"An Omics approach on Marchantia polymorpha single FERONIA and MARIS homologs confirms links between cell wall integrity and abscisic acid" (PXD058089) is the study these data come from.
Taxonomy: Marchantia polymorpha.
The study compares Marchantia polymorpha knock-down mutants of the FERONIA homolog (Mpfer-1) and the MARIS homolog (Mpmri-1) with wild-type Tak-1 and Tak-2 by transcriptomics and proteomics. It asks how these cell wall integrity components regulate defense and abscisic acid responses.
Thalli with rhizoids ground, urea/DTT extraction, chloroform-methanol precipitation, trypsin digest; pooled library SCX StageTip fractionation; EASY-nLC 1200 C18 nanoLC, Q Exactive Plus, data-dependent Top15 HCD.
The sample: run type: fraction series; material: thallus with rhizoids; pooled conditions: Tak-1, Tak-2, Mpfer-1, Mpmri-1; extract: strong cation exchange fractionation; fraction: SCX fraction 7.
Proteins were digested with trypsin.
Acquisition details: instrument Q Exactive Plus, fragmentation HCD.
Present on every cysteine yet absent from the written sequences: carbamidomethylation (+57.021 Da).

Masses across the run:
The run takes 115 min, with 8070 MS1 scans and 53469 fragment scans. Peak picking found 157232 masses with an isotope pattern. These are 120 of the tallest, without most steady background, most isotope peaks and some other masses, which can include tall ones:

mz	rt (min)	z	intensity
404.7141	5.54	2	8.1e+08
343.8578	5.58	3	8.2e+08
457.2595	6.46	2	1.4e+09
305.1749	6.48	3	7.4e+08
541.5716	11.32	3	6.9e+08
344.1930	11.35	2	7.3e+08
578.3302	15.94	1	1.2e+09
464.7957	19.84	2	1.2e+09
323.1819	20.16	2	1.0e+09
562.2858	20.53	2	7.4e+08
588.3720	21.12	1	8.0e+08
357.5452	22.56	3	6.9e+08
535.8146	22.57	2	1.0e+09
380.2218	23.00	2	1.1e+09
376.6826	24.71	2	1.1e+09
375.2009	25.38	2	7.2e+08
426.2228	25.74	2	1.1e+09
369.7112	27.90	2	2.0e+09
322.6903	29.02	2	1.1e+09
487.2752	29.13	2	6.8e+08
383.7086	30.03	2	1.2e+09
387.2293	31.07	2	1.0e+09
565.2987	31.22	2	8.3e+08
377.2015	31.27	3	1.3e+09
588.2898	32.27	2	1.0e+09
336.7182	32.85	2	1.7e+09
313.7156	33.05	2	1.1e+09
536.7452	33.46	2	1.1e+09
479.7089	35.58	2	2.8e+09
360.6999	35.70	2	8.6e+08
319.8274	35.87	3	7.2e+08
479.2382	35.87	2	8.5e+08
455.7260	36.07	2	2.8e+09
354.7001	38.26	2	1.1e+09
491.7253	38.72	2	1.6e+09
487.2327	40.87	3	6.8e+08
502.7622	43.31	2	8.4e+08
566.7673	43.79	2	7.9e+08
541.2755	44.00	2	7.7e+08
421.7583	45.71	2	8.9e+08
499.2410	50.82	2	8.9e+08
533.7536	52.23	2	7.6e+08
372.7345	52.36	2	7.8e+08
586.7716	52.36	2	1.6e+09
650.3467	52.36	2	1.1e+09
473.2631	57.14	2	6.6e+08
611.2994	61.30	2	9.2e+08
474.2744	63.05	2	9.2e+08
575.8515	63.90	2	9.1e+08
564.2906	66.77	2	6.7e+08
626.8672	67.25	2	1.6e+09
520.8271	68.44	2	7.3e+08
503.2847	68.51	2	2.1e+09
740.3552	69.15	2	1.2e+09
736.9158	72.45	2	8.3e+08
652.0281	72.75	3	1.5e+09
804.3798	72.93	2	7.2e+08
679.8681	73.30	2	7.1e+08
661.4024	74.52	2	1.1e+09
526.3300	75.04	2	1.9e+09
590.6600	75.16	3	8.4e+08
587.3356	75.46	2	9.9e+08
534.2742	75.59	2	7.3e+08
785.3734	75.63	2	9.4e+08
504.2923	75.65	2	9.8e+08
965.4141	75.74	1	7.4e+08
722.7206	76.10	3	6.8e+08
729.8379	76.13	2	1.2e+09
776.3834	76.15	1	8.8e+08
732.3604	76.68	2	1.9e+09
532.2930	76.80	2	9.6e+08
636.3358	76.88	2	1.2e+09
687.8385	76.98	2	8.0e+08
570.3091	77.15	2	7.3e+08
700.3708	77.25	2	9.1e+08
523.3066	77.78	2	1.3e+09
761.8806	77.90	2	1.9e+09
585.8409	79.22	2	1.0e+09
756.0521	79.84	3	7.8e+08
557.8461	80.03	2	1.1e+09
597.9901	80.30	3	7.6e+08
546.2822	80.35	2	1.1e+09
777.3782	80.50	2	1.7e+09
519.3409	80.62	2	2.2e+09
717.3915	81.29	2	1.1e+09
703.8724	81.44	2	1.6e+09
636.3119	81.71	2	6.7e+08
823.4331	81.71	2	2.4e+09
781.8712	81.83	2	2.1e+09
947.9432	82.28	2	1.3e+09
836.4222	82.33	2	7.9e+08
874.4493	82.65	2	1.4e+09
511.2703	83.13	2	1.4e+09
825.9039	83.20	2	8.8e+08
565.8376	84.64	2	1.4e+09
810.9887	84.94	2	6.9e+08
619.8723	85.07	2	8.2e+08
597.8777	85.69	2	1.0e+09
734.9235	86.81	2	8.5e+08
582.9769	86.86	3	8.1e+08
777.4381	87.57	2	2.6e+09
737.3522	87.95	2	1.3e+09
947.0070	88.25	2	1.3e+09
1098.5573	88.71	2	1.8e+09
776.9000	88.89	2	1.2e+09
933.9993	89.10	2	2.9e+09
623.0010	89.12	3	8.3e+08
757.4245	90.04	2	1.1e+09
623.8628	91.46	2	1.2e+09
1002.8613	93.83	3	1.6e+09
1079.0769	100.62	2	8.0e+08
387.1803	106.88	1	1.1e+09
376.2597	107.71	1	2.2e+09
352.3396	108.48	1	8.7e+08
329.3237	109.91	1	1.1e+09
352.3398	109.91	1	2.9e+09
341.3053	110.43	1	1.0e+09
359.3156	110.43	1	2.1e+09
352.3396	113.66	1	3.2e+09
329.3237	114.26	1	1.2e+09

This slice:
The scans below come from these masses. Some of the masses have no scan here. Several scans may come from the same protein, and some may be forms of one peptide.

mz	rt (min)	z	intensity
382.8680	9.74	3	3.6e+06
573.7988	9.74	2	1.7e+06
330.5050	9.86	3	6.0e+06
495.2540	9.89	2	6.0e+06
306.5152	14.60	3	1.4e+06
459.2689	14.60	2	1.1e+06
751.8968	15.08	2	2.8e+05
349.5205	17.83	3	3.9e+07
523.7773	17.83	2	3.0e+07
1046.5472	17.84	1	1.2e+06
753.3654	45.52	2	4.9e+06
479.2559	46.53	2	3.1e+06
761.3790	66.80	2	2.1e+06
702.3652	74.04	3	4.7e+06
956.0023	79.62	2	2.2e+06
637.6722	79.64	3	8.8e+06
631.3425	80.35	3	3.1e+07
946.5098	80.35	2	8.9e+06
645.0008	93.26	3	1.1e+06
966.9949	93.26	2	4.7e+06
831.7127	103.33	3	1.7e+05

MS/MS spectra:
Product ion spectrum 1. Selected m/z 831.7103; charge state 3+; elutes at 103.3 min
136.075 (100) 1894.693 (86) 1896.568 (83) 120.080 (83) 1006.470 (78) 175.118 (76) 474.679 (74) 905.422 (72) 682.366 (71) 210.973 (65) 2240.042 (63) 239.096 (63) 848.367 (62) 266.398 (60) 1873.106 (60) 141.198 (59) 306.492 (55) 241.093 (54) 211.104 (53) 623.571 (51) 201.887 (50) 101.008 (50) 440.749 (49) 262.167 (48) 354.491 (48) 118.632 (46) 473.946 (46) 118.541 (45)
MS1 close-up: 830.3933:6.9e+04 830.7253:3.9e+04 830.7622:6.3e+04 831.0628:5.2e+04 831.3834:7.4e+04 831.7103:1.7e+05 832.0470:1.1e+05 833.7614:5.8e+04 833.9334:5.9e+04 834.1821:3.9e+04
Peak labels: -
Leading candidate: no confident match

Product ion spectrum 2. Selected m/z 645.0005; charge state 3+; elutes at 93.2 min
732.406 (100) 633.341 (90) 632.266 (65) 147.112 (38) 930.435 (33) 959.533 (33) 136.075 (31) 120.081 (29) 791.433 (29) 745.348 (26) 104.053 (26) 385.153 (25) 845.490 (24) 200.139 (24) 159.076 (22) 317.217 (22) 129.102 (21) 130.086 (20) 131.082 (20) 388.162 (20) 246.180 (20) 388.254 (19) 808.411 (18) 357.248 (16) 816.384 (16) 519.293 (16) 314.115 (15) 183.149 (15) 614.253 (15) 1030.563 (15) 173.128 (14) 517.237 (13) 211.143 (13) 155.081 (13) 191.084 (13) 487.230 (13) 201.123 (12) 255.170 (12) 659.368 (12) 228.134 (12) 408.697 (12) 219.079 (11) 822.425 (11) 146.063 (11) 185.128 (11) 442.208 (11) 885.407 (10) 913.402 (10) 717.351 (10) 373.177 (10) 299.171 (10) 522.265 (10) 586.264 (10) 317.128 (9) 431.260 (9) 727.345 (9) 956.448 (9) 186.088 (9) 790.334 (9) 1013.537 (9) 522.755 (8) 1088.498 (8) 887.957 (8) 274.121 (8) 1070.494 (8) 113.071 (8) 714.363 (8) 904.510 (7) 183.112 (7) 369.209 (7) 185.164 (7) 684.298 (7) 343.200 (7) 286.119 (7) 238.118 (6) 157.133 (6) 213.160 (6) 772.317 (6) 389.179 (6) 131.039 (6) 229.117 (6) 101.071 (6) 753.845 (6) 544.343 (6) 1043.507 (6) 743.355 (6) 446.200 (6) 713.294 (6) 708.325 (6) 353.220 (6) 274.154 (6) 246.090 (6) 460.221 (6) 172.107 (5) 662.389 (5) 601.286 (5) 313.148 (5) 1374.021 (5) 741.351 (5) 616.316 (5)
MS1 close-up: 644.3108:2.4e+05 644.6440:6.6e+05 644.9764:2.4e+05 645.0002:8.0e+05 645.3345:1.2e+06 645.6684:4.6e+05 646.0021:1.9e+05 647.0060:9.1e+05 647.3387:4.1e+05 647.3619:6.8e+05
Peak labels: {"y1": 147.112, "y2": 246.180, "y3": 317.217, "y4": 388.254, "y5": 519.293, "y6": 633.341, "y7": 732.406, "y8": 845.490, "y9": 959.533, "y10": 1030.563, "y18^2+": 887.957, "b2": 159.076, "b4": 313.148, "b5": 460.221, "b9": 790.334, "b12": 1088.498, "y1-H2O": 129.102, "y1-NH3": 130.086, "y6-NH3": 616.316, "y10-NH3": 1013.537, "b3-H2O": 238.118, "b5-H2O": 442.208, "b7-H2O": 586.264, "b9-H2O": 772.317, "b10-H2O": 885.407, "b11-H2O": 956.448, "b12-H2O": 1070.494, "a2": 131.082, "a3": 228.134, "internal PG": 155.081, "internal LA-CO": 157.133, "internal LA": 185.128, "internal LV-CO": 185.164, "internal AN": 186.088, "internal DL-CO": 201.123, "internal LV": 213.160, "internal DL": 229.117, "internal NM": 246.090, "internal MAA": 274.121, "internal LAN": 299.171, "internal NMA": 317.128, "internal NMAA": 388.162, "internal PGFS": 389.179, "internal PGFSG": 446.200, "internal PGFSGA": 517.237, "Imm-M": 104.053, "Imm-F": 120.081}
Leading candidate: GTPGFSGADLANLVNMAAVK
ID confidence: near certain, 99%
Protein: AAA+ ATPase domain-containing protein (AXG93_4201s1410, A0A176WAZ9)

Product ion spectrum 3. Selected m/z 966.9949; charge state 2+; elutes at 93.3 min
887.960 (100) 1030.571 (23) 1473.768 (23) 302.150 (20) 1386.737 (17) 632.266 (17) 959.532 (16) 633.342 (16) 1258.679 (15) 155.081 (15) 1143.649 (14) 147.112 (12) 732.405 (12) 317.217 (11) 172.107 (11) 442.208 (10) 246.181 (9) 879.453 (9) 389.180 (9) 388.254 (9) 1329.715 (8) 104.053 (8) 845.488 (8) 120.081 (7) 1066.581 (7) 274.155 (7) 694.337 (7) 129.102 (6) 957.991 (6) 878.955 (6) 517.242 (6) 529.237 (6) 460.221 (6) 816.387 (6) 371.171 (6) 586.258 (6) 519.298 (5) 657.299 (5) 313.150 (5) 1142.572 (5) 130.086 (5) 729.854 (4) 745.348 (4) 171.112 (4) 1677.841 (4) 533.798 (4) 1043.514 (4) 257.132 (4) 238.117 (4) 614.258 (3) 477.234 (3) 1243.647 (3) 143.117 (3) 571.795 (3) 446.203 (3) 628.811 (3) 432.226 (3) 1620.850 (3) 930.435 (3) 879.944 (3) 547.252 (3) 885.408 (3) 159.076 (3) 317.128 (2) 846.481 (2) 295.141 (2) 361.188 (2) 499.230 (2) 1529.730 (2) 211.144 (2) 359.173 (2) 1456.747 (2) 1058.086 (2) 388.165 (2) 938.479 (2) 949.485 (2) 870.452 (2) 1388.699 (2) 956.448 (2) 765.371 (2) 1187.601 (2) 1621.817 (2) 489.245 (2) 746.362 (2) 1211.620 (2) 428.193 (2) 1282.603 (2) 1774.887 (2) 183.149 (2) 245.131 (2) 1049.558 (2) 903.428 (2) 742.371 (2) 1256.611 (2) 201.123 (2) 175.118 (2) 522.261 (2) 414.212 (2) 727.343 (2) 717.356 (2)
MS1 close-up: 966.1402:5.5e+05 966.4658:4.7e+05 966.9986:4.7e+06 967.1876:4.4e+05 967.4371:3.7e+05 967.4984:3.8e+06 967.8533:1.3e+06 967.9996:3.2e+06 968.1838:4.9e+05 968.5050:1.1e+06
The same neutral mass as scan 2, in a different charge state and at about the same time. Shared peaks include scan 2's y4, y5, y6, y7, y8, y9, y10 and y18^2+.
Peak labels: {"y1": 147.112, "y2": 246.181, "y3": 317.217, "y4": 388.254, "y5": 519.298, "y6": 633.342, "y7": 732.405, "y8": 845.488, "y9": 959.532, "y10": 1030.571, "y11": 1143.649, "y12": 1258.679, "y13": 1329.715, "y14": 1386.737, "y15": 1473.768, "y16": 1620.850, "y18^2+": 887.960, "y19^2+": 938.479, "b2": 159.076, "b4": 313.150, "b5": 460.221, "b6": 547.252, "y1-H2O": 129.102, "y1-NH3": 130.086, "y15-NH3": 1456.747, "y18-H2O^2+": 878.955, "y18-NH3^2+": 879.453, "b3-H2O": 238.117, "b4-H2O": 295.141, "b5-H2O": 442.208, "b6-H2O": 529.237, "b7-H2O": 586.258, "b8-H2O": 657.299, "b10-H2O": 885.408, "b11-H2O": 956.448, "a5": 432.226, "p-H2O^2+": 957.991, "internal AV-CO": 143.117, "internal PG": 155.081, "internal AV": 171.112, "internal PGF": 302.150, "internal NMA": 317.128, "internal NMAA": 388.165, "internal PGFS": 389.180, "internal PGFSG": 446.203, "internal PGFSGA": 517.242, "Imm-M": 104.053, "Imm-F": 120.081}
Leading candidate: GTPGFSGADLANLVNMAAVK
ID confidence: near certain, 99%
Protein: AAA+ ATPase domain-containing protein (AXG93_4201s1410, A0A176WAZ9)

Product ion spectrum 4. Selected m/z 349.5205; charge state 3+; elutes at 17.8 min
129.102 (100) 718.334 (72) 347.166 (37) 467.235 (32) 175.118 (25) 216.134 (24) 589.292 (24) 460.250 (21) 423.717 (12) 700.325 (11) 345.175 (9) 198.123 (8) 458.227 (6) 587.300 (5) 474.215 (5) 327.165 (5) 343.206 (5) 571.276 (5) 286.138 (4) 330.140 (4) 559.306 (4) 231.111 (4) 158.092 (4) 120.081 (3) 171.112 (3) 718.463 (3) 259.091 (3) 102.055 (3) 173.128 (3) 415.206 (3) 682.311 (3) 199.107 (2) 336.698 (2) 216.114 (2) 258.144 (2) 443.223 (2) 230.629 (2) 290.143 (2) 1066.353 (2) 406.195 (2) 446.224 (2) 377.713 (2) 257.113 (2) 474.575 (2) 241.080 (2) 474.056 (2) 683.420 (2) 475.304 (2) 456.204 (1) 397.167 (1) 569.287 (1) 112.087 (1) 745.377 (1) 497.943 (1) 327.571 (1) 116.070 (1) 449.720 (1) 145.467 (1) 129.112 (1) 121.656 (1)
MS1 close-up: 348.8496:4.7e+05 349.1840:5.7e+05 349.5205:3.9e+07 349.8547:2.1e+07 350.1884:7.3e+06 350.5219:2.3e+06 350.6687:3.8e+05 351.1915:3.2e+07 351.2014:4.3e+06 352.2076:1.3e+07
Peak labels: {"y1": 175.118, "y2": 290.143, "y3": 347.166, "y4": 460.250, "y4^2+": 230.629, "y5": 589.292, "y6": 718.334, "y7^2+": 423.717, "y8^2+": 467.235, "b5": 587.300, "y1-NH3": 158.092, "y3-NH3": 330.140, "y4-NH3": 443.223, "y5-H2O": 571.276, "y6-H2O": 700.325, "y7-NH3^2+": 415.206, "y8-H2O^2+": 458.227, "b5-H2O": 569.287, "a2": 173.128, "a5": 559.306, "internal IG": 171.112, "internal SK-H2O": 198.123, "internal SK": 216.134, "internal EE-H2O": 241.080, "internal KE": 258.144, "internal EE": 259.091, "internal IGD": 286.138, "internal SKE-H2O": 327.165, "internal SKE": 345.175, "internal SKEE": 474.215, "Imm-E": 102.055, "Imm-R-NH3": 112.087, "Imm-R": 129.112}
Leading candidate: ISKEEIGDR
ID confidence: near certain, 99%
Protein: Elongation factor P (AXG93_3158s1010, A0A176VM00)

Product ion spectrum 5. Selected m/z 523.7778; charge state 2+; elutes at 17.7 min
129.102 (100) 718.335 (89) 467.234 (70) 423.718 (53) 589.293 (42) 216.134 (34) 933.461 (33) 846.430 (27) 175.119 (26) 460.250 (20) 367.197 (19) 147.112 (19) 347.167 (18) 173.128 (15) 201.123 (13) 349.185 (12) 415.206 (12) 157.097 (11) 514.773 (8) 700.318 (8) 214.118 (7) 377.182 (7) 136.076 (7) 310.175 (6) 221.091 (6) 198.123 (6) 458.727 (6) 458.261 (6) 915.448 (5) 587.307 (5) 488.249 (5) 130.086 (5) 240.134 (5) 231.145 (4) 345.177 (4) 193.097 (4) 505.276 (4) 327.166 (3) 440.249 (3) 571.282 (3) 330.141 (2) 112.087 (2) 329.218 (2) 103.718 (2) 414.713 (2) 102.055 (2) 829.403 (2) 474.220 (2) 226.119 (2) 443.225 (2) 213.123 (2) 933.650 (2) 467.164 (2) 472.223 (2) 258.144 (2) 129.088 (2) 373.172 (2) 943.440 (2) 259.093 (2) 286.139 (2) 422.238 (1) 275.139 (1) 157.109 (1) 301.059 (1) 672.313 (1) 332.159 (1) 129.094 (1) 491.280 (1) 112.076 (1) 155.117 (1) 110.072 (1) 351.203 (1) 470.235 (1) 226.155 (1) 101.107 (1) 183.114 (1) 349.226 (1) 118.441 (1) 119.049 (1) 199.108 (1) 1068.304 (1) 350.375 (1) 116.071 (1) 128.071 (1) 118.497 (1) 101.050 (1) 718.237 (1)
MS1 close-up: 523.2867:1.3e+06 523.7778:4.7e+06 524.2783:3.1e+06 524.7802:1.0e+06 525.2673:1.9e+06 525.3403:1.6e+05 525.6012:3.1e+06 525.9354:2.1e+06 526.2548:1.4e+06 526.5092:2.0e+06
Same neutral mass as scan 4, at another charge and at about the same time. Shared peaks include scan 4's b5, y1, y3, y4, y5, y6, y7^2+ and y8^2+.
Peak labels: {"y1": 175.119, "y3": 347.167, "y4": 460.250, "y5": 589.293, "y6": 718.335, "y7": 846.430, "y7^2+": 423.718, "y8": 933.461, "y8^2+": 467.234, "b2": 201.123, "b3": 329.218, "b4": 458.261, "b5": 587.307, "y1-H2O": 157.109, "y3-NH3": 330.141, "y4-NH3": 443.225, "y5-H2O": 571.282, "y6-H2O": 700.318, "y7-NH3": 829.403, "y7-H2O^2+": 414.713, "y7-NH3^2+": 415.206, "y8-H2O": 915.448, "b2-H2O": 183.114, "b4-H2O": 440.249, "a2": 173.128, "p-H2O^2+": 514.773, "internal SK-H2O": 198.123, "internal SK": 216.134, "internal KE-H2O": 240.134, "internal KE": 258.144, "internal EE": 259.093, "internal IGD": 286.139, "internal SKE-H2O": 327.166, "internal SKE": 345.177, "internal SKEE": 474.220, "Imm-K": 101.107, "Imm-E": 102.055, "Imm-R-NH3": 112.087}
Leading candidate: ISKEEIGDR
ID confidence: near certain, 99%
Protein: Elongation factor P (AXG93_3158s1010, A0A176VM00)

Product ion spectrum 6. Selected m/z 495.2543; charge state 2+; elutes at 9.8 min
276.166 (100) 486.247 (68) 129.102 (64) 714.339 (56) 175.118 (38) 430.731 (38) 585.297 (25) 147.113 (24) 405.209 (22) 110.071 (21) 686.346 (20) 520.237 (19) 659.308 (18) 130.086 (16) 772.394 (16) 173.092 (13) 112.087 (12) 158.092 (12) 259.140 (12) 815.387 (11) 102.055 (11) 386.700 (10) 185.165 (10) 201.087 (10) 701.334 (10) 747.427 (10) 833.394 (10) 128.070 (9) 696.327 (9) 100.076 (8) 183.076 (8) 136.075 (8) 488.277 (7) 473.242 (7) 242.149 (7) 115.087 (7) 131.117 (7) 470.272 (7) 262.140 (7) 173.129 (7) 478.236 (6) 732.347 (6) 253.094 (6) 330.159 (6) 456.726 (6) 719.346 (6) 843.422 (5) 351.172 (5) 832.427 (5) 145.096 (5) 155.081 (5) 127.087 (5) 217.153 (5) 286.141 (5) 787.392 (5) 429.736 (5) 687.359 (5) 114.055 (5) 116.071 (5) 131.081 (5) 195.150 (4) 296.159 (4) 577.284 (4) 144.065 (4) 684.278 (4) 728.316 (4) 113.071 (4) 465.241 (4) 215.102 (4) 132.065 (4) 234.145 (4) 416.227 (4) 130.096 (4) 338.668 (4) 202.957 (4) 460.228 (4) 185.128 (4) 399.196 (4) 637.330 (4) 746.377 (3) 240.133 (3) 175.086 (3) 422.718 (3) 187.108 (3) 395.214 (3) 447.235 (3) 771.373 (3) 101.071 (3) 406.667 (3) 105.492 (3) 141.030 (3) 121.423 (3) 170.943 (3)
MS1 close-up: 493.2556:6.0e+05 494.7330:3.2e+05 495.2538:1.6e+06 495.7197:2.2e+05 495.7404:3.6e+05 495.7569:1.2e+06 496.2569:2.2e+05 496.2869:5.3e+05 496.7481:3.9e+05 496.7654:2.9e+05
Peak labels: {"y1": 175.118, "y2": 276.166, "y3": 405.209, "y4": 520.237, "y5^2+": 338.668, "y6^2+": 395.214, "y7^2+": 430.731, "b2": 201.087, "b4": 470.272, "b5": 585.297, "b6": 714.339, "b7": 815.387, "y1-NH3": 158.092, "y2-NH3": 259.140, "y5-NH3": 659.308, "y5-NH3^2+": 330.159, "y6-NH3": 772.394, "y6-NH3^2+": 386.700, "y7-NH3": 843.422, "b2-H2O": 183.076, "b3-H2O": 296.159, "b6-H2O": 696.327, "b7-H2O^2+": 399.196, "a1": 102.055, "a2": 173.092, "a6": 686.346, "a7": 787.392, "p-H2O^2+": 486.247, "internal AL": 185.128, "Imm-R-NH3": 112.087}
Leading candidate: EALRDETR
ID confidence: near certain, 99%
Protein: Cyclin (Mp_3g25260, A0AAF6B4M1)

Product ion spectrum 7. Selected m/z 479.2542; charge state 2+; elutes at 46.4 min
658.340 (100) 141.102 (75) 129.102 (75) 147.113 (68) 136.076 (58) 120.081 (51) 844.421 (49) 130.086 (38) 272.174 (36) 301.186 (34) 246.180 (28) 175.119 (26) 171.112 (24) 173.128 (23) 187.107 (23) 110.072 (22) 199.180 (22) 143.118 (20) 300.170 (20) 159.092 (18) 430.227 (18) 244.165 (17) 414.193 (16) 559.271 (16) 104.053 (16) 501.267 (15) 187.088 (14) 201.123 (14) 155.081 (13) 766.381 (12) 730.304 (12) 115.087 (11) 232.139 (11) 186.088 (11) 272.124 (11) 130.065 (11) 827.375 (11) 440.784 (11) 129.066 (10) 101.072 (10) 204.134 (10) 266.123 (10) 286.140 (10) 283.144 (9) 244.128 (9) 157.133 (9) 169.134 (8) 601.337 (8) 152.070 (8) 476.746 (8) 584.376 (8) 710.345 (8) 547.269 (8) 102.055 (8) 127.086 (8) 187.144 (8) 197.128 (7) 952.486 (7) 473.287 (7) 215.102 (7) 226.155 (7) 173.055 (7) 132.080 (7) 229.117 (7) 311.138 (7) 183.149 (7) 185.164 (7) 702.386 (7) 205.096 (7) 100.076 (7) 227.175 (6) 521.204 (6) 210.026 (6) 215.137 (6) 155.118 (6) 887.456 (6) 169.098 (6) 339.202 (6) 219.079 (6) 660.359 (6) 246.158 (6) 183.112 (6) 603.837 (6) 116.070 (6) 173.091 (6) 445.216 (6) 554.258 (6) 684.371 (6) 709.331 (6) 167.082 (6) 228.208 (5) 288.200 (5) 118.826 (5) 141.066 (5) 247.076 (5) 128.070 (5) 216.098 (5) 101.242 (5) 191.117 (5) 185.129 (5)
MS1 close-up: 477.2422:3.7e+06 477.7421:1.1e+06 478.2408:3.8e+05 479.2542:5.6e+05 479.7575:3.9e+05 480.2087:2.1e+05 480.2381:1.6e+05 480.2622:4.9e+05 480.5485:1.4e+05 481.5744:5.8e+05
Peak labels: {"y1": 147.113, "y2": 244.165, "y3": 301.186, "y4": 430.227, "y5": 559.271, "y6": 658.340, "y7": 844.421, "b2": 300.170, "y1-H2O": 129.102, "y1-NH3": 130.086, "y2-H2O": 226.155, "a2": 272.174, "Imm-E": 102.055, "Imm-W": 159.092}
Leading candidate: IWVEEGPK
ID confidence: near certain, 99%
Protein: Uncharacterized protein (Mp_1g15250, A0AAF6AQE7)

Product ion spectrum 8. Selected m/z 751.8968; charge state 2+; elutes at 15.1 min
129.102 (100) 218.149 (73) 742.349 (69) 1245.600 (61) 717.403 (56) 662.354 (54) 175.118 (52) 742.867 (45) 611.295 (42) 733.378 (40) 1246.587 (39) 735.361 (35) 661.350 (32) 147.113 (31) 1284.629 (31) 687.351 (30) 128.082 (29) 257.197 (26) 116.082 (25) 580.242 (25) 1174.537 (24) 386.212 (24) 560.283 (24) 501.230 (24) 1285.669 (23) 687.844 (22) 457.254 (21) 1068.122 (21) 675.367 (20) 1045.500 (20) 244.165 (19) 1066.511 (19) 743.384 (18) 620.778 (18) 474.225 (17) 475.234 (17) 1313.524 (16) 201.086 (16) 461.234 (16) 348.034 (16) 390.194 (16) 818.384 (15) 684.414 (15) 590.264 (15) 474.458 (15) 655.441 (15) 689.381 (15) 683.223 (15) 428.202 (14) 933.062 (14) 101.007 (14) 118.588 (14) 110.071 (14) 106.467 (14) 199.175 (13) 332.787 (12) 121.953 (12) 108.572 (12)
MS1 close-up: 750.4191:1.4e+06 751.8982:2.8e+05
Peak labels: {"y1": 147.113, "y2": 218.149, "y4": 390.194, "y5": 461.234, "y8": 818.384, "y10": 1045.500, "y11": 1174.537, "y12": 1245.600, "y13^2+": 687.351, "b2": 257.197, "b6": 684.414, "b12": 1284.629, "y1-H2O": 129.102}
Leading candidate: KKAEVQVEEAGDAK isolated at M+1
ID confidence: near certain, 99%
Protein: AAA+ ATPase domain-containing protein (AXG93_4201s1410, A0A176WAZ9)

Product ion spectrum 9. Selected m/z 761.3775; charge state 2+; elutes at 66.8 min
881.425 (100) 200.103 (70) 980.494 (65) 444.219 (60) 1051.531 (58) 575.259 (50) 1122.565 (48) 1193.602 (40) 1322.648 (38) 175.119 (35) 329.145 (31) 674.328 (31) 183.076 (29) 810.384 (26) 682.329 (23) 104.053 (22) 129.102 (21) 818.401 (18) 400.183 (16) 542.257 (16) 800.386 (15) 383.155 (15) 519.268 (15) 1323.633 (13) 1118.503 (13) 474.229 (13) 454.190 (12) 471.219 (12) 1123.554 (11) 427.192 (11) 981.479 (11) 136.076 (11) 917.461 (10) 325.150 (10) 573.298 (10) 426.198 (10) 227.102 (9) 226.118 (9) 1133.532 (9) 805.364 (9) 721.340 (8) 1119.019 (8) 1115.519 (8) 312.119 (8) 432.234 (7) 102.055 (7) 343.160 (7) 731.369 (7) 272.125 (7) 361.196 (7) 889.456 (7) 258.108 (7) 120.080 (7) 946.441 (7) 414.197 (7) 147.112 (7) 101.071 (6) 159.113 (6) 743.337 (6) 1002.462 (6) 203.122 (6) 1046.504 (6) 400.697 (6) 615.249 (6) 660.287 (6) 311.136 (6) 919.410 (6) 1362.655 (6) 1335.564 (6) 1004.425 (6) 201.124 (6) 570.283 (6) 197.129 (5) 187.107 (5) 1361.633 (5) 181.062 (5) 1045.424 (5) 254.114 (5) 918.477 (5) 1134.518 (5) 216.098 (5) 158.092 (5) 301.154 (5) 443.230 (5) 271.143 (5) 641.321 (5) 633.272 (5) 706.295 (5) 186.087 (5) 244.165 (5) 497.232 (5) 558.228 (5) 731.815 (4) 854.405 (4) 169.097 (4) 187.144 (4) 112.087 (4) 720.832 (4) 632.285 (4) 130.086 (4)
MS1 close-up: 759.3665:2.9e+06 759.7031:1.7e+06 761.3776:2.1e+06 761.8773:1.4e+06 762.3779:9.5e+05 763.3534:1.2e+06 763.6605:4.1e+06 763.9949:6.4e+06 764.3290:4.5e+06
Peak labels: {"y1": 175.119, "y2": 361.196, "y3": 432.234, "y4": 519.268, "y5": 682.329, "y6": 810.384, "y7": 881.425, "y8": 980.494, "y9": 1051.531, "y10": 1122.565, "y11": 1193.602, "y12": 1322.648, "b2": 200.103, "b3": 329.145, "b4": 400.183, "b5": 471.219, "b6": 542.257, "b7": 641.321, "y1-NH3": 158.092, "b2-NH3": 183.076, "b3-H2O": 311.136, "b3-NH3": 312.119, "b4-NH3": 383.155, "b5-NH3": 454.190, "a3": 301.154, "internal EAA-H2O": 254.114, "internal QE": 258.108, "internal EAA": 272.125, "internal EAAA": 343.160, "Imm-Q": 101.071, "Imm-E": 102.055, "Imm-R-NH3": 112.087, "Imm-Y": 136.076}
Leading candidate: AQEAAAVAQYSAWR
ID confidence: near certain, 99%
Protein: Trehalose 6-phosphate phosphatase (AXG93_48s1210, A0A176VWJ1)

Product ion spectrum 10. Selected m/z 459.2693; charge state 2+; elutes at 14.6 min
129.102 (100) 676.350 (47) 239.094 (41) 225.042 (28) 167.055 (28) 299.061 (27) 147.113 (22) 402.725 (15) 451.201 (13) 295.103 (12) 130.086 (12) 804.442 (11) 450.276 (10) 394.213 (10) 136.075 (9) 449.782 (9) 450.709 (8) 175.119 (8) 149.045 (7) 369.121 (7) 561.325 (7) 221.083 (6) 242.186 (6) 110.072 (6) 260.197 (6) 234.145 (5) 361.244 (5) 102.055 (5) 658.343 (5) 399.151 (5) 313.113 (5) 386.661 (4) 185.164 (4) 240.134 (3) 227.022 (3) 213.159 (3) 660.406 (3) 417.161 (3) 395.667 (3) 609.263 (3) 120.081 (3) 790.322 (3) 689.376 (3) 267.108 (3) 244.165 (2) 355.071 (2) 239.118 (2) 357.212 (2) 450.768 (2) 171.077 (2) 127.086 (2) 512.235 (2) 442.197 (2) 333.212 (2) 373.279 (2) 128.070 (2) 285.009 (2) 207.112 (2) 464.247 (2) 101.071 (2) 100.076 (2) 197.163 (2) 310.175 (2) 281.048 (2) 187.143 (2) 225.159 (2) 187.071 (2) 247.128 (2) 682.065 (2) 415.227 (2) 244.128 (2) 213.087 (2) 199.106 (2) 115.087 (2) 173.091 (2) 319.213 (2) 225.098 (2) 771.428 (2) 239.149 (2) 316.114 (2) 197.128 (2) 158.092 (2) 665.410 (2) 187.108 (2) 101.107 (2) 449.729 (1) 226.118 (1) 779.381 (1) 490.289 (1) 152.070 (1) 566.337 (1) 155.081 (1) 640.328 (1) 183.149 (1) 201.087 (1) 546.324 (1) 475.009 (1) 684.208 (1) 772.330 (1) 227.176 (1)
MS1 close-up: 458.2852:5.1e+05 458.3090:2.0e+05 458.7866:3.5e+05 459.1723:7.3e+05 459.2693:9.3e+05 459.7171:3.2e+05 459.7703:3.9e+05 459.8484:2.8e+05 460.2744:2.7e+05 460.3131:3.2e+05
Peak labels: {"y1": 147.113, "y2": 260.197, "y3": 361.244, "y4": 490.289, "y5": 561.325, "y6": 676.350, "y7": 804.442, "y7^2+": 402.725, "b2": 242.186, "b3": 357.212, "b6": 658.343, "b7": 771.428, "y1-H2O": 129.102, "y1-NH3": 130.086, "y7-NH3^2+": 394.213, "b2-NH3": 225.159, "b6-H2O": 640.328, "internal DAE": 316.114, "internal DAET": 417.161, "Imm-K": 101.107, "Imm-E": 102.055}
Leading candidate: LKDAETLK
ID confidence: near certain, 99%
Protein: Wings apart-like protein C-terminal domain-containing protein (AXG93_3426s1050, A0A176VDF1)

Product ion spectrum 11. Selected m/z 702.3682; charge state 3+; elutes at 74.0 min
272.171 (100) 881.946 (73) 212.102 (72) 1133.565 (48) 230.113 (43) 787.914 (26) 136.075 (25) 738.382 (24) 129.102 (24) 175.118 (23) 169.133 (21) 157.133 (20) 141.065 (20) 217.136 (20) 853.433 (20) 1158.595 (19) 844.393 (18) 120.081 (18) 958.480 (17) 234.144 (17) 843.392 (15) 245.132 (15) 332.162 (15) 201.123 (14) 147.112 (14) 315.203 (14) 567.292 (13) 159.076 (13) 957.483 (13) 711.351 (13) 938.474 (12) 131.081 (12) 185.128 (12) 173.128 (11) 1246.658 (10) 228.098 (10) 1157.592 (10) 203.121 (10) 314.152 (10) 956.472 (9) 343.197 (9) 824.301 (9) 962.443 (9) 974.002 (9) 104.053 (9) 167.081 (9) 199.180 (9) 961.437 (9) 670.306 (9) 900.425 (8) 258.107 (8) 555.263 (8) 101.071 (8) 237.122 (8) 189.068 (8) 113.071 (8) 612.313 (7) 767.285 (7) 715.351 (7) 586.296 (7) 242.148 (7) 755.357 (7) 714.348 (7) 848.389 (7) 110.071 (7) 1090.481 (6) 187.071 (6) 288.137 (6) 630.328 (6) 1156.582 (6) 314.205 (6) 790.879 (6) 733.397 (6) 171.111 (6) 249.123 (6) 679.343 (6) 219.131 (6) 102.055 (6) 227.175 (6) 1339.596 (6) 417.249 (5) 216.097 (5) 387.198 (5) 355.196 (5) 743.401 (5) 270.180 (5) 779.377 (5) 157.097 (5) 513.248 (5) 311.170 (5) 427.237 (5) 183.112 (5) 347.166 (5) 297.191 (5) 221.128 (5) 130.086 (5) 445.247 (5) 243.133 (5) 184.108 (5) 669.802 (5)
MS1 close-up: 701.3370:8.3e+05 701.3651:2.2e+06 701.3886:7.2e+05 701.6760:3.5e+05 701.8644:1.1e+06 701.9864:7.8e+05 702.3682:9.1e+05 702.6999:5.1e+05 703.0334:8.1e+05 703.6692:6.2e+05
Peak labels: {"y1": 147.112, "y2": 234.144, "y7": 779.377, "y10": 1133.565, "y10^2+": 567.292, "y11": 1246.658, "y13^2+": 738.382, "y14^2+": 787.914, "y15^2+": 853.433, "y16^2+": 881.946, "y18^2+": 974.002, "b2": 159.076, "b3": 230.113, "b4": 343.197, "b7": 630.328, "y1-H2O": 129.102, "y1-NH3": 130.086, "y12-NH3^2+": 679.343, "b2-H2O": 141.065, "b3-H2O": 212.102, "b6-H2O": 513.248, "b7-H2O": 612.313, "a2": 131.081, "a4": 315.203, "internal ALG": 242.148, "internal GMV": 288.137, "internal MVT-H2O": 314.152, "internal MVT": 332.162, "internal PEK": 355.196, "Imm-Q": 101.071, "Imm-E": 102.055, "Imm-M": 104.053}
Leading candidate: GTALGMVTQLPEKDETSISK
ID confidence: near certain, 99%
Protein: AAA+ ATPase domain-containing protein (AXG93_4201s1410, A0A176WAZ9)

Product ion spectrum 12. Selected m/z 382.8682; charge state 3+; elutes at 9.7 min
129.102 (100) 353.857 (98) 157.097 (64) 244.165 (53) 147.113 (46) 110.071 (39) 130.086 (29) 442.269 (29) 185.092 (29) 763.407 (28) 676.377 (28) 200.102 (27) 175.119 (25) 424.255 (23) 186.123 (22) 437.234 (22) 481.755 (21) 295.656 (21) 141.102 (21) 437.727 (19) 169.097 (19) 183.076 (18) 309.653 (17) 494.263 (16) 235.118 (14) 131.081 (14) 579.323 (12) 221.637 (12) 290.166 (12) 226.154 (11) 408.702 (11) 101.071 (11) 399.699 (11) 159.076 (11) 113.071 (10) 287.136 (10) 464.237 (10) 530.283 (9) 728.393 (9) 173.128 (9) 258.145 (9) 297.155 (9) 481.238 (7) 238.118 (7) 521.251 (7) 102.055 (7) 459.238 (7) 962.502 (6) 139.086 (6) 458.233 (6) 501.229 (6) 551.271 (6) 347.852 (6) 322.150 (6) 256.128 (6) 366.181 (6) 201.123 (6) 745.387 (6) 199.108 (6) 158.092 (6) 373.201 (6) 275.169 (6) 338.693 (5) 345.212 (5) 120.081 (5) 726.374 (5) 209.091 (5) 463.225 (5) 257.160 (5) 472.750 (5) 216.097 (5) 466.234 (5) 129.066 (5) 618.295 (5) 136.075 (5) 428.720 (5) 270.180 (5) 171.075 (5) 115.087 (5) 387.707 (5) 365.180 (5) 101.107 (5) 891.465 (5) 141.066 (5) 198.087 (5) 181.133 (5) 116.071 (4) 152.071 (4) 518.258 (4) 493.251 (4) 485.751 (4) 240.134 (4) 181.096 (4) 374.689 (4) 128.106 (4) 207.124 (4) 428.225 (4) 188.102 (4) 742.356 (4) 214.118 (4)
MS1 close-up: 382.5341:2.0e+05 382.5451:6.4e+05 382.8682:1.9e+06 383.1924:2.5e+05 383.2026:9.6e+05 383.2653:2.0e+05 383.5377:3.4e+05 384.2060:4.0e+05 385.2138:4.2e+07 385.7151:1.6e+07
Peak labels: {"y1": 147.113, "y2": 244.165, "y3": 345.212, "y4": 442.269, "y4^2+": 221.637, "y5": 579.323, "y5^2+": 290.166, "y6": 676.377, "y6^2+": 338.693, "y7": 763.407, "y8": 891.465, "y9": 962.502, "y9^2+": 481.755, "y10^2+": 530.283, "y10^3+": 353.857, "b2": 185.092, "b3": 256.128, "y1-H2O": 129.102, "y1-NH3": 130.086, "y2-H2O": 226.154, "y4-H2O": 424.255, "y7-H2O^2+": 373.201, "y8-H2O^2+": 437.234, "y8-NH3^2+": 437.727, "y9-H2O^2+": 472.750, "b3-H2O": 238.118, "a2": 157.097, "internal PA-CO": 141.102, "internal PA": 169.097, "internal PT-H2O": 181.096, "internal QS-CO": 188.102, "internal QS-H2O": 198.087, "internal PT": 199.108, "internal AQ": 200.102, "internal PH-CO": 207.124, "internal QS": 216.097, "internal PH": 235.118, "internal AQS": 287.136, "internal PAQ": 297.155, "internal SPH": 322.150, "internal PAQSP": 481.238, "internal PAQSPH": 618.295, "Imm-Q": 101.071, "Imm-K": 101.107, "Imm-H": 110.071}
Leading candidate: SPAQSPHPTPK
ID confidence: near certain, 99%
Protein: Cyclin (Mp_3g25260, A0AAF6B4M1)

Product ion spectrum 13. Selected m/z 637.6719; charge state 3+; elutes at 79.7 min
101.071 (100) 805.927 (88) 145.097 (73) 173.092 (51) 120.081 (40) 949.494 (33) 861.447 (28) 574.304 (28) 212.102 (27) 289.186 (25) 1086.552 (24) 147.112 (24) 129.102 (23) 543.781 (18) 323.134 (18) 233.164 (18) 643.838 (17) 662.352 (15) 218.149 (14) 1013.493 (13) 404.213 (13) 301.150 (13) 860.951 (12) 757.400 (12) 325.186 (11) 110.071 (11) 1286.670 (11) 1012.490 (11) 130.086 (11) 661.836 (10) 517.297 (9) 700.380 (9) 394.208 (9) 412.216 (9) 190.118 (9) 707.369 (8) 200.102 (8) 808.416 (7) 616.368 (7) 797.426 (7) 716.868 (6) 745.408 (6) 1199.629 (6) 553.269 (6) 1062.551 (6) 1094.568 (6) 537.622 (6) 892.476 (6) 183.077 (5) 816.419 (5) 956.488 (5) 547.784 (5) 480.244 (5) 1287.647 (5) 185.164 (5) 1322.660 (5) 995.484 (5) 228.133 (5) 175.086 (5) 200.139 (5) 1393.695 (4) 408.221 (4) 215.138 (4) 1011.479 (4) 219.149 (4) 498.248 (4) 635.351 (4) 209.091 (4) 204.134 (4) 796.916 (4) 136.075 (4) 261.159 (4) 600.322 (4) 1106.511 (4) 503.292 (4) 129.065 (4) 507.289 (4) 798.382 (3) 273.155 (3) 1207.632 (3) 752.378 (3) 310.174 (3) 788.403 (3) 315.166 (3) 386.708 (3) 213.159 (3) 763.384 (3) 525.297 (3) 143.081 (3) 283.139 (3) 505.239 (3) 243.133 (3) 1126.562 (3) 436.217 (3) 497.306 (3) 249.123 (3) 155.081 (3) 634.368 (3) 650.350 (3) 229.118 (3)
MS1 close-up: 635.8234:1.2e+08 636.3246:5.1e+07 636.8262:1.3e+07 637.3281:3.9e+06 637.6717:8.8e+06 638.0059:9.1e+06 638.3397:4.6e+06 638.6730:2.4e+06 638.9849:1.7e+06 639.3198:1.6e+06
Peak labels: {"y1": 147.112, "y2": 218.149, "y3": 289.186, "y3^2+": 145.097, "y4": 404.213, "y5": 517.297, "y6": 616.368, "y7": 745.408, "y8": 892.476, "y9": 949.494, "y10": 1086.552, "y10^2+": 543.781, "y11": 1199.629, "y11^2+": 600.322, "y12": 1286.670, "y12^2+": 643.838, "y13^2+": 700.380, "y14^2+": 757.400, "y15^2+": 805.927, "y15^3+": 537.622, "b2": 173.092, "b3": 301.150, "y1-H2O": 129.102, "y1-NH3": 130.086, "y2-H2O": 200.139, "y15-H2O^2+": 796.916, "y16-H2O^2+": 860.951, "y16-NH3^2+": 861.447, "b2-H2O": 155.081, "b3-H2O": 283.139, "b8-NH3": 808.416, "a3": 273.155, "internal AA": 143.081, "internal VI-CO": 185.164, "internal AQ": 200.102, "internal PN": 212.102, "internal VI": 213.159, "internal NL": 228.133, "internal EV": 229.118, "internal NLS": 315.166, "internal PNL": 325.186, "internal PNLS": 412.216, "Imm-Q": 101.071, "Imm-H": 110.071, "Imm-F": 120.081}
Leading candidate: TAQPNLSLHGFEVIDAAK
ID confidence: near certain, 99%
Protein: Peroxidase (AXG93_4510s1230, A0A176WDZ9)

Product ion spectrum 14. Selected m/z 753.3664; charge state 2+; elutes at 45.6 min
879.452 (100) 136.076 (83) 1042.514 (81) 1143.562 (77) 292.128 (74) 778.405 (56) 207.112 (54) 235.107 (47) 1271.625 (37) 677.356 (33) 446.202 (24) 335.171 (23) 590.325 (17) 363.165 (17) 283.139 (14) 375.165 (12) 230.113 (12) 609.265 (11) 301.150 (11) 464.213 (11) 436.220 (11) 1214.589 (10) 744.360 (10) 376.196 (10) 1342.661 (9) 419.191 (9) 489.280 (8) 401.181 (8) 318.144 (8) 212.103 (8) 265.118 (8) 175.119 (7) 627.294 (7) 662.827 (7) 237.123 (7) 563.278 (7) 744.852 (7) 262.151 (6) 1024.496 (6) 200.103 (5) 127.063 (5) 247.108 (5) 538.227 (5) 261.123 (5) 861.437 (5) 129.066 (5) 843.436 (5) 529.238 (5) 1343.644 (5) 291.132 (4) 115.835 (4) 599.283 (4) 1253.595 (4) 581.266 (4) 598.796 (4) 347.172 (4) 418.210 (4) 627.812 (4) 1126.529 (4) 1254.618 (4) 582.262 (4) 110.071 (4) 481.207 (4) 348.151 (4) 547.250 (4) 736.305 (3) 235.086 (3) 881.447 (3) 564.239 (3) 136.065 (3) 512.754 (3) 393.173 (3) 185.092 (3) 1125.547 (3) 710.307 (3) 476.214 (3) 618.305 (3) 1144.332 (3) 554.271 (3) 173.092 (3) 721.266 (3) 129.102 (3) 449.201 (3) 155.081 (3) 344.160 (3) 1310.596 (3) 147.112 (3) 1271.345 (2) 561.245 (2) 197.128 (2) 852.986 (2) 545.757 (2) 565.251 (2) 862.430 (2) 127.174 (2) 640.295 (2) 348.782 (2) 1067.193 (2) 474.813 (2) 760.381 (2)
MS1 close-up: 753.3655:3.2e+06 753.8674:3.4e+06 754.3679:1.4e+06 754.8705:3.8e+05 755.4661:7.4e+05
Peak labels: {"y1": 175.119, "y2": 262.151, "y3": 376.196, "y4": 489.280, "y5": 590.325, "y6": 677.356, "y7": 778.405, "y8": 879.452, "y9": 1042.514, "y10": 1143.562, "y11": 1214.589, "y12": 1271.625, "y13": 1342.661, "b2": 235.107, "b3": 292.128, "b4": 363.165, "b5": 464.213, "y8-H2O": 861.437, "y8-NH3": 862.430, "y9-H2O": 1024.496, "y9-H2O^2+": 512.754, "y10-H2O": 1125.547, "y10-NH3": 1126.529, "y10-H2O^2+": 563.278, "y11-H2O^2+": 598.796, "y13-H2O^2+": 662.827, "b5-H2O": 446.202, "b6-H2O": 609.265, "b7-H2O": 710.307, "a2": 207.112, "a4": 335.171, "a5": 436.220, "p-H2O^2+": 744.360, "p-NH3^2+": 744.852, "internal AG": 129.066, "internal AT-H2O": 155.081, "internal AT": 173.092, "internal AGA": 200.103, "internal GAT-H2O": 212.103, "internal GAT": 230.113, "internal TY-CO": 237.123, "internal TY-H2O": 247.108, "internal TY": 265.118, "internal AGAT": 301.150, "Imm-Y": 136.076}
Leading candidate: YAGATYTTSTLNSR
ID confidence: near certain, 99%
Protein: Cyclin (Mp_3g25260, A0AAF6B4M1)

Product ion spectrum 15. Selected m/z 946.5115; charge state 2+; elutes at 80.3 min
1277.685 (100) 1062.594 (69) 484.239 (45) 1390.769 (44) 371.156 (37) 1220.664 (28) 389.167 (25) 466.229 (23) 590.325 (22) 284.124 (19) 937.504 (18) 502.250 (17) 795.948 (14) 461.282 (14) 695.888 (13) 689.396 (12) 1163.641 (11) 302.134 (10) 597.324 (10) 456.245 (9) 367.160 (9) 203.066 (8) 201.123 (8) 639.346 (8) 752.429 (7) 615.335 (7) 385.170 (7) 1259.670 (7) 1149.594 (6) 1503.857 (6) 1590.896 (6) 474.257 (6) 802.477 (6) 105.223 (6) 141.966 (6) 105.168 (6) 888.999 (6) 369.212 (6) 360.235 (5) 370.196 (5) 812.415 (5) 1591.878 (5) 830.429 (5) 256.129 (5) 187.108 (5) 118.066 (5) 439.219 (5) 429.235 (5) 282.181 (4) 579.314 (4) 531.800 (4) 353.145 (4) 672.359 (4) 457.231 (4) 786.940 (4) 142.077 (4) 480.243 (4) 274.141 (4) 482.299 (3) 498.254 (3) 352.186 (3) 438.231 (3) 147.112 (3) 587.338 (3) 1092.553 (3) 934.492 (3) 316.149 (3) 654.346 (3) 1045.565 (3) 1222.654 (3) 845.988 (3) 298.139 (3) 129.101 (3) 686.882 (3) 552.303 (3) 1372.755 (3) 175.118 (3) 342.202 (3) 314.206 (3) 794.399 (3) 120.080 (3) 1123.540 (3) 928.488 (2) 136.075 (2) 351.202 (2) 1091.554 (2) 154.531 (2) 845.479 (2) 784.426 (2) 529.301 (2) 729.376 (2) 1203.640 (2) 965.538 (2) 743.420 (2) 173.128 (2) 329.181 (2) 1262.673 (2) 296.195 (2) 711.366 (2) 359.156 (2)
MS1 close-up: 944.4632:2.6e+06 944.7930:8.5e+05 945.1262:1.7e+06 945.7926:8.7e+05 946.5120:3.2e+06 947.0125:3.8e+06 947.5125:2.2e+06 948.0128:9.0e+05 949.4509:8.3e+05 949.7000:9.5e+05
Peak labels: {"y1": 147.112, "y3": 360.235, "y4": 461.282, "y5": 590.325, "y6": 689.396, "y7": 802.477, "y8": 965.538, "y9": 1062.594, "y9^2+": 531.800, "y10": 1163.641, "y11": 1220.664, "y12": 1277.685, "y12^2+": 639.346, "y13": 1390.769, "y13^2+": 695.888, "y14": 1503.857, "y14^2+": 752.429, "y15": 1590.896, "y15^2+": 795.948, "y16^2+": 845.479, "y17^2+": 888.999, "b2": 203.066, "b3": 302.134, "b4": 389.167, "b5": 502.250, "b6": 615.335, "b7": 672.359, "b8": 729.376, "b9": 830.429, "y1-H2O": 129.101, "y9-NH3": 1045.565, "y12-H2O": 1259.670, "y13-H2O": 1372.755, "y13-H2O^2+": 686.882, "y14-H2O^2+": 743.420, "y15-H2O^2+": 786.940, "b3-H2O": 284.124, "b4-H2O": 371.156, "b5-H2O": 484.239, "b6-H2O": 597.324, "b7-H2O": 654.346, "b8-H2O": 711.366, "b9-H2O": 812.415, "a3": 274.141, "a5": 474.257, "a6": 587.338, "p-H2O^2+": 937.504, "internal SL-CO": 173.128, "internal SV": 187.108, "internal SL": 201.123, "internal GTP": 256.129, "internal SLL-H2O": 296.195, "internal SLL": 314.206, "internal LGGT": 329.181, "internal LVE": 342.202, "Imm-Y": 136.075, "y16^2+ isotope": 845.988}
Leading candidate: DSVSLLGGTPYLVETGRK
ID confidence: near certain, 99%
Protein: Peroxidase (AXG93_4510s1230, A0A176WDZ9)

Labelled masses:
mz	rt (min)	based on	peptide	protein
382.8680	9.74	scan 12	SPAQSPHPTPK	Cyclin (A0AAF6B4M1)
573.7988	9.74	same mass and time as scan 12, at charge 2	SPAQSPHPTPK	Cyclin (A0AAF6B4M1)
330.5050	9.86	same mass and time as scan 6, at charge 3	EALRDETR	Cyclin (A0AAF6B4M1)
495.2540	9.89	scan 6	EALRDETR	Cyclin (A0AAF6B4M1)
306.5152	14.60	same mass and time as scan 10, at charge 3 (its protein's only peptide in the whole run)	LKDAETLK	Wings apart-like protein C-terminal domain-containing protein (A0A176VDF1) (rests on one peptide)
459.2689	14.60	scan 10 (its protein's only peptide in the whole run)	LKDAETLK	Wings apart-like protein C-terminal domain-containing protein (A0A176VDF1) (rests on one peptide)
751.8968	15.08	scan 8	KKAEVQVEEAGDAK isolated at M+1	AAA+ ATPase domain-containing protein (A0A176WAZ9)
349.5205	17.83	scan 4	ISKEEIGDR	Elongation factor P (A0A176VM00)
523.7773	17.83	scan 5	ISKEEIGDR	Elongation factor P (A0A176VM00)
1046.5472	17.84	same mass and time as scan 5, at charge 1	ISKEEIGDR	Elongation factor P (A0A176VM00)
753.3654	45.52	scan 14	YAGATYTTSTLNSR	Cyclin (A0AAF6B4M1)
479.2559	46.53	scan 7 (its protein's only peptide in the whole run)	IWVEEGPK	Uncharacterized protein (A0AAF6AQE7) (rests on one peptide)
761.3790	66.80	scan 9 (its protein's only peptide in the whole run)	AQEAAAVAQYSAWR	Trehalose 6-phosphate phosphatase (A0A176VWJ1) (rests on one peptide)
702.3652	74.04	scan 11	GTALGMVTQLPEKDETSISK	AAA+ ATPase domain-containing protein (A0A176WAZ9)
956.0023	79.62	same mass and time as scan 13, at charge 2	TAQPNLSLHGFEVIDAAK	Peroxidase (A0A176WDZ9)
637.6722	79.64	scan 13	TAQPNLSLHGFEVIDAAK	Peroxidase (A0A176WDZ9)
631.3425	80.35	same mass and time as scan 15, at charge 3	DSVSLLGGTPYLVETGRK	Peroxidase (A0A176WDZ9)
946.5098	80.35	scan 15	DSVSLLGGTPYLVETGRK	Peroxidase (A0A176WDZ9)
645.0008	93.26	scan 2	GTPGFSGADLANLVNMAAVK	AAA+ ATPase domain-containing protein (A0A176WAZ9)
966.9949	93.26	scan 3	GTPGFSGADLANLVNMAAVK	AAA+ ATPase domain-containing protein (A0A176WAZ9)
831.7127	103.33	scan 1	unlabelled	-

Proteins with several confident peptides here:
- Scans 2, 3, 8 and 11: 3 peptides of AAA+ ATPase domain-containing protein (AXG93_4201s1410, A0A176WAZ9). These scans cover residues 208-221, 641-660 and 729-748 of its 888 residues.
- Scans 6, 12 and 14: 3 peptides of Cyclin (Mp_3g25260, A0AAF6B4M1). These scans cover residues 77-90, 215-222 and 236-246 of its 277 residues.
- Scans 13 and 15: 2 peptides of Peroxidase (AXG93_4510s1230, A0A176WDZ9). These scans cover residues 99-116 and 139-156 of its 325 residues.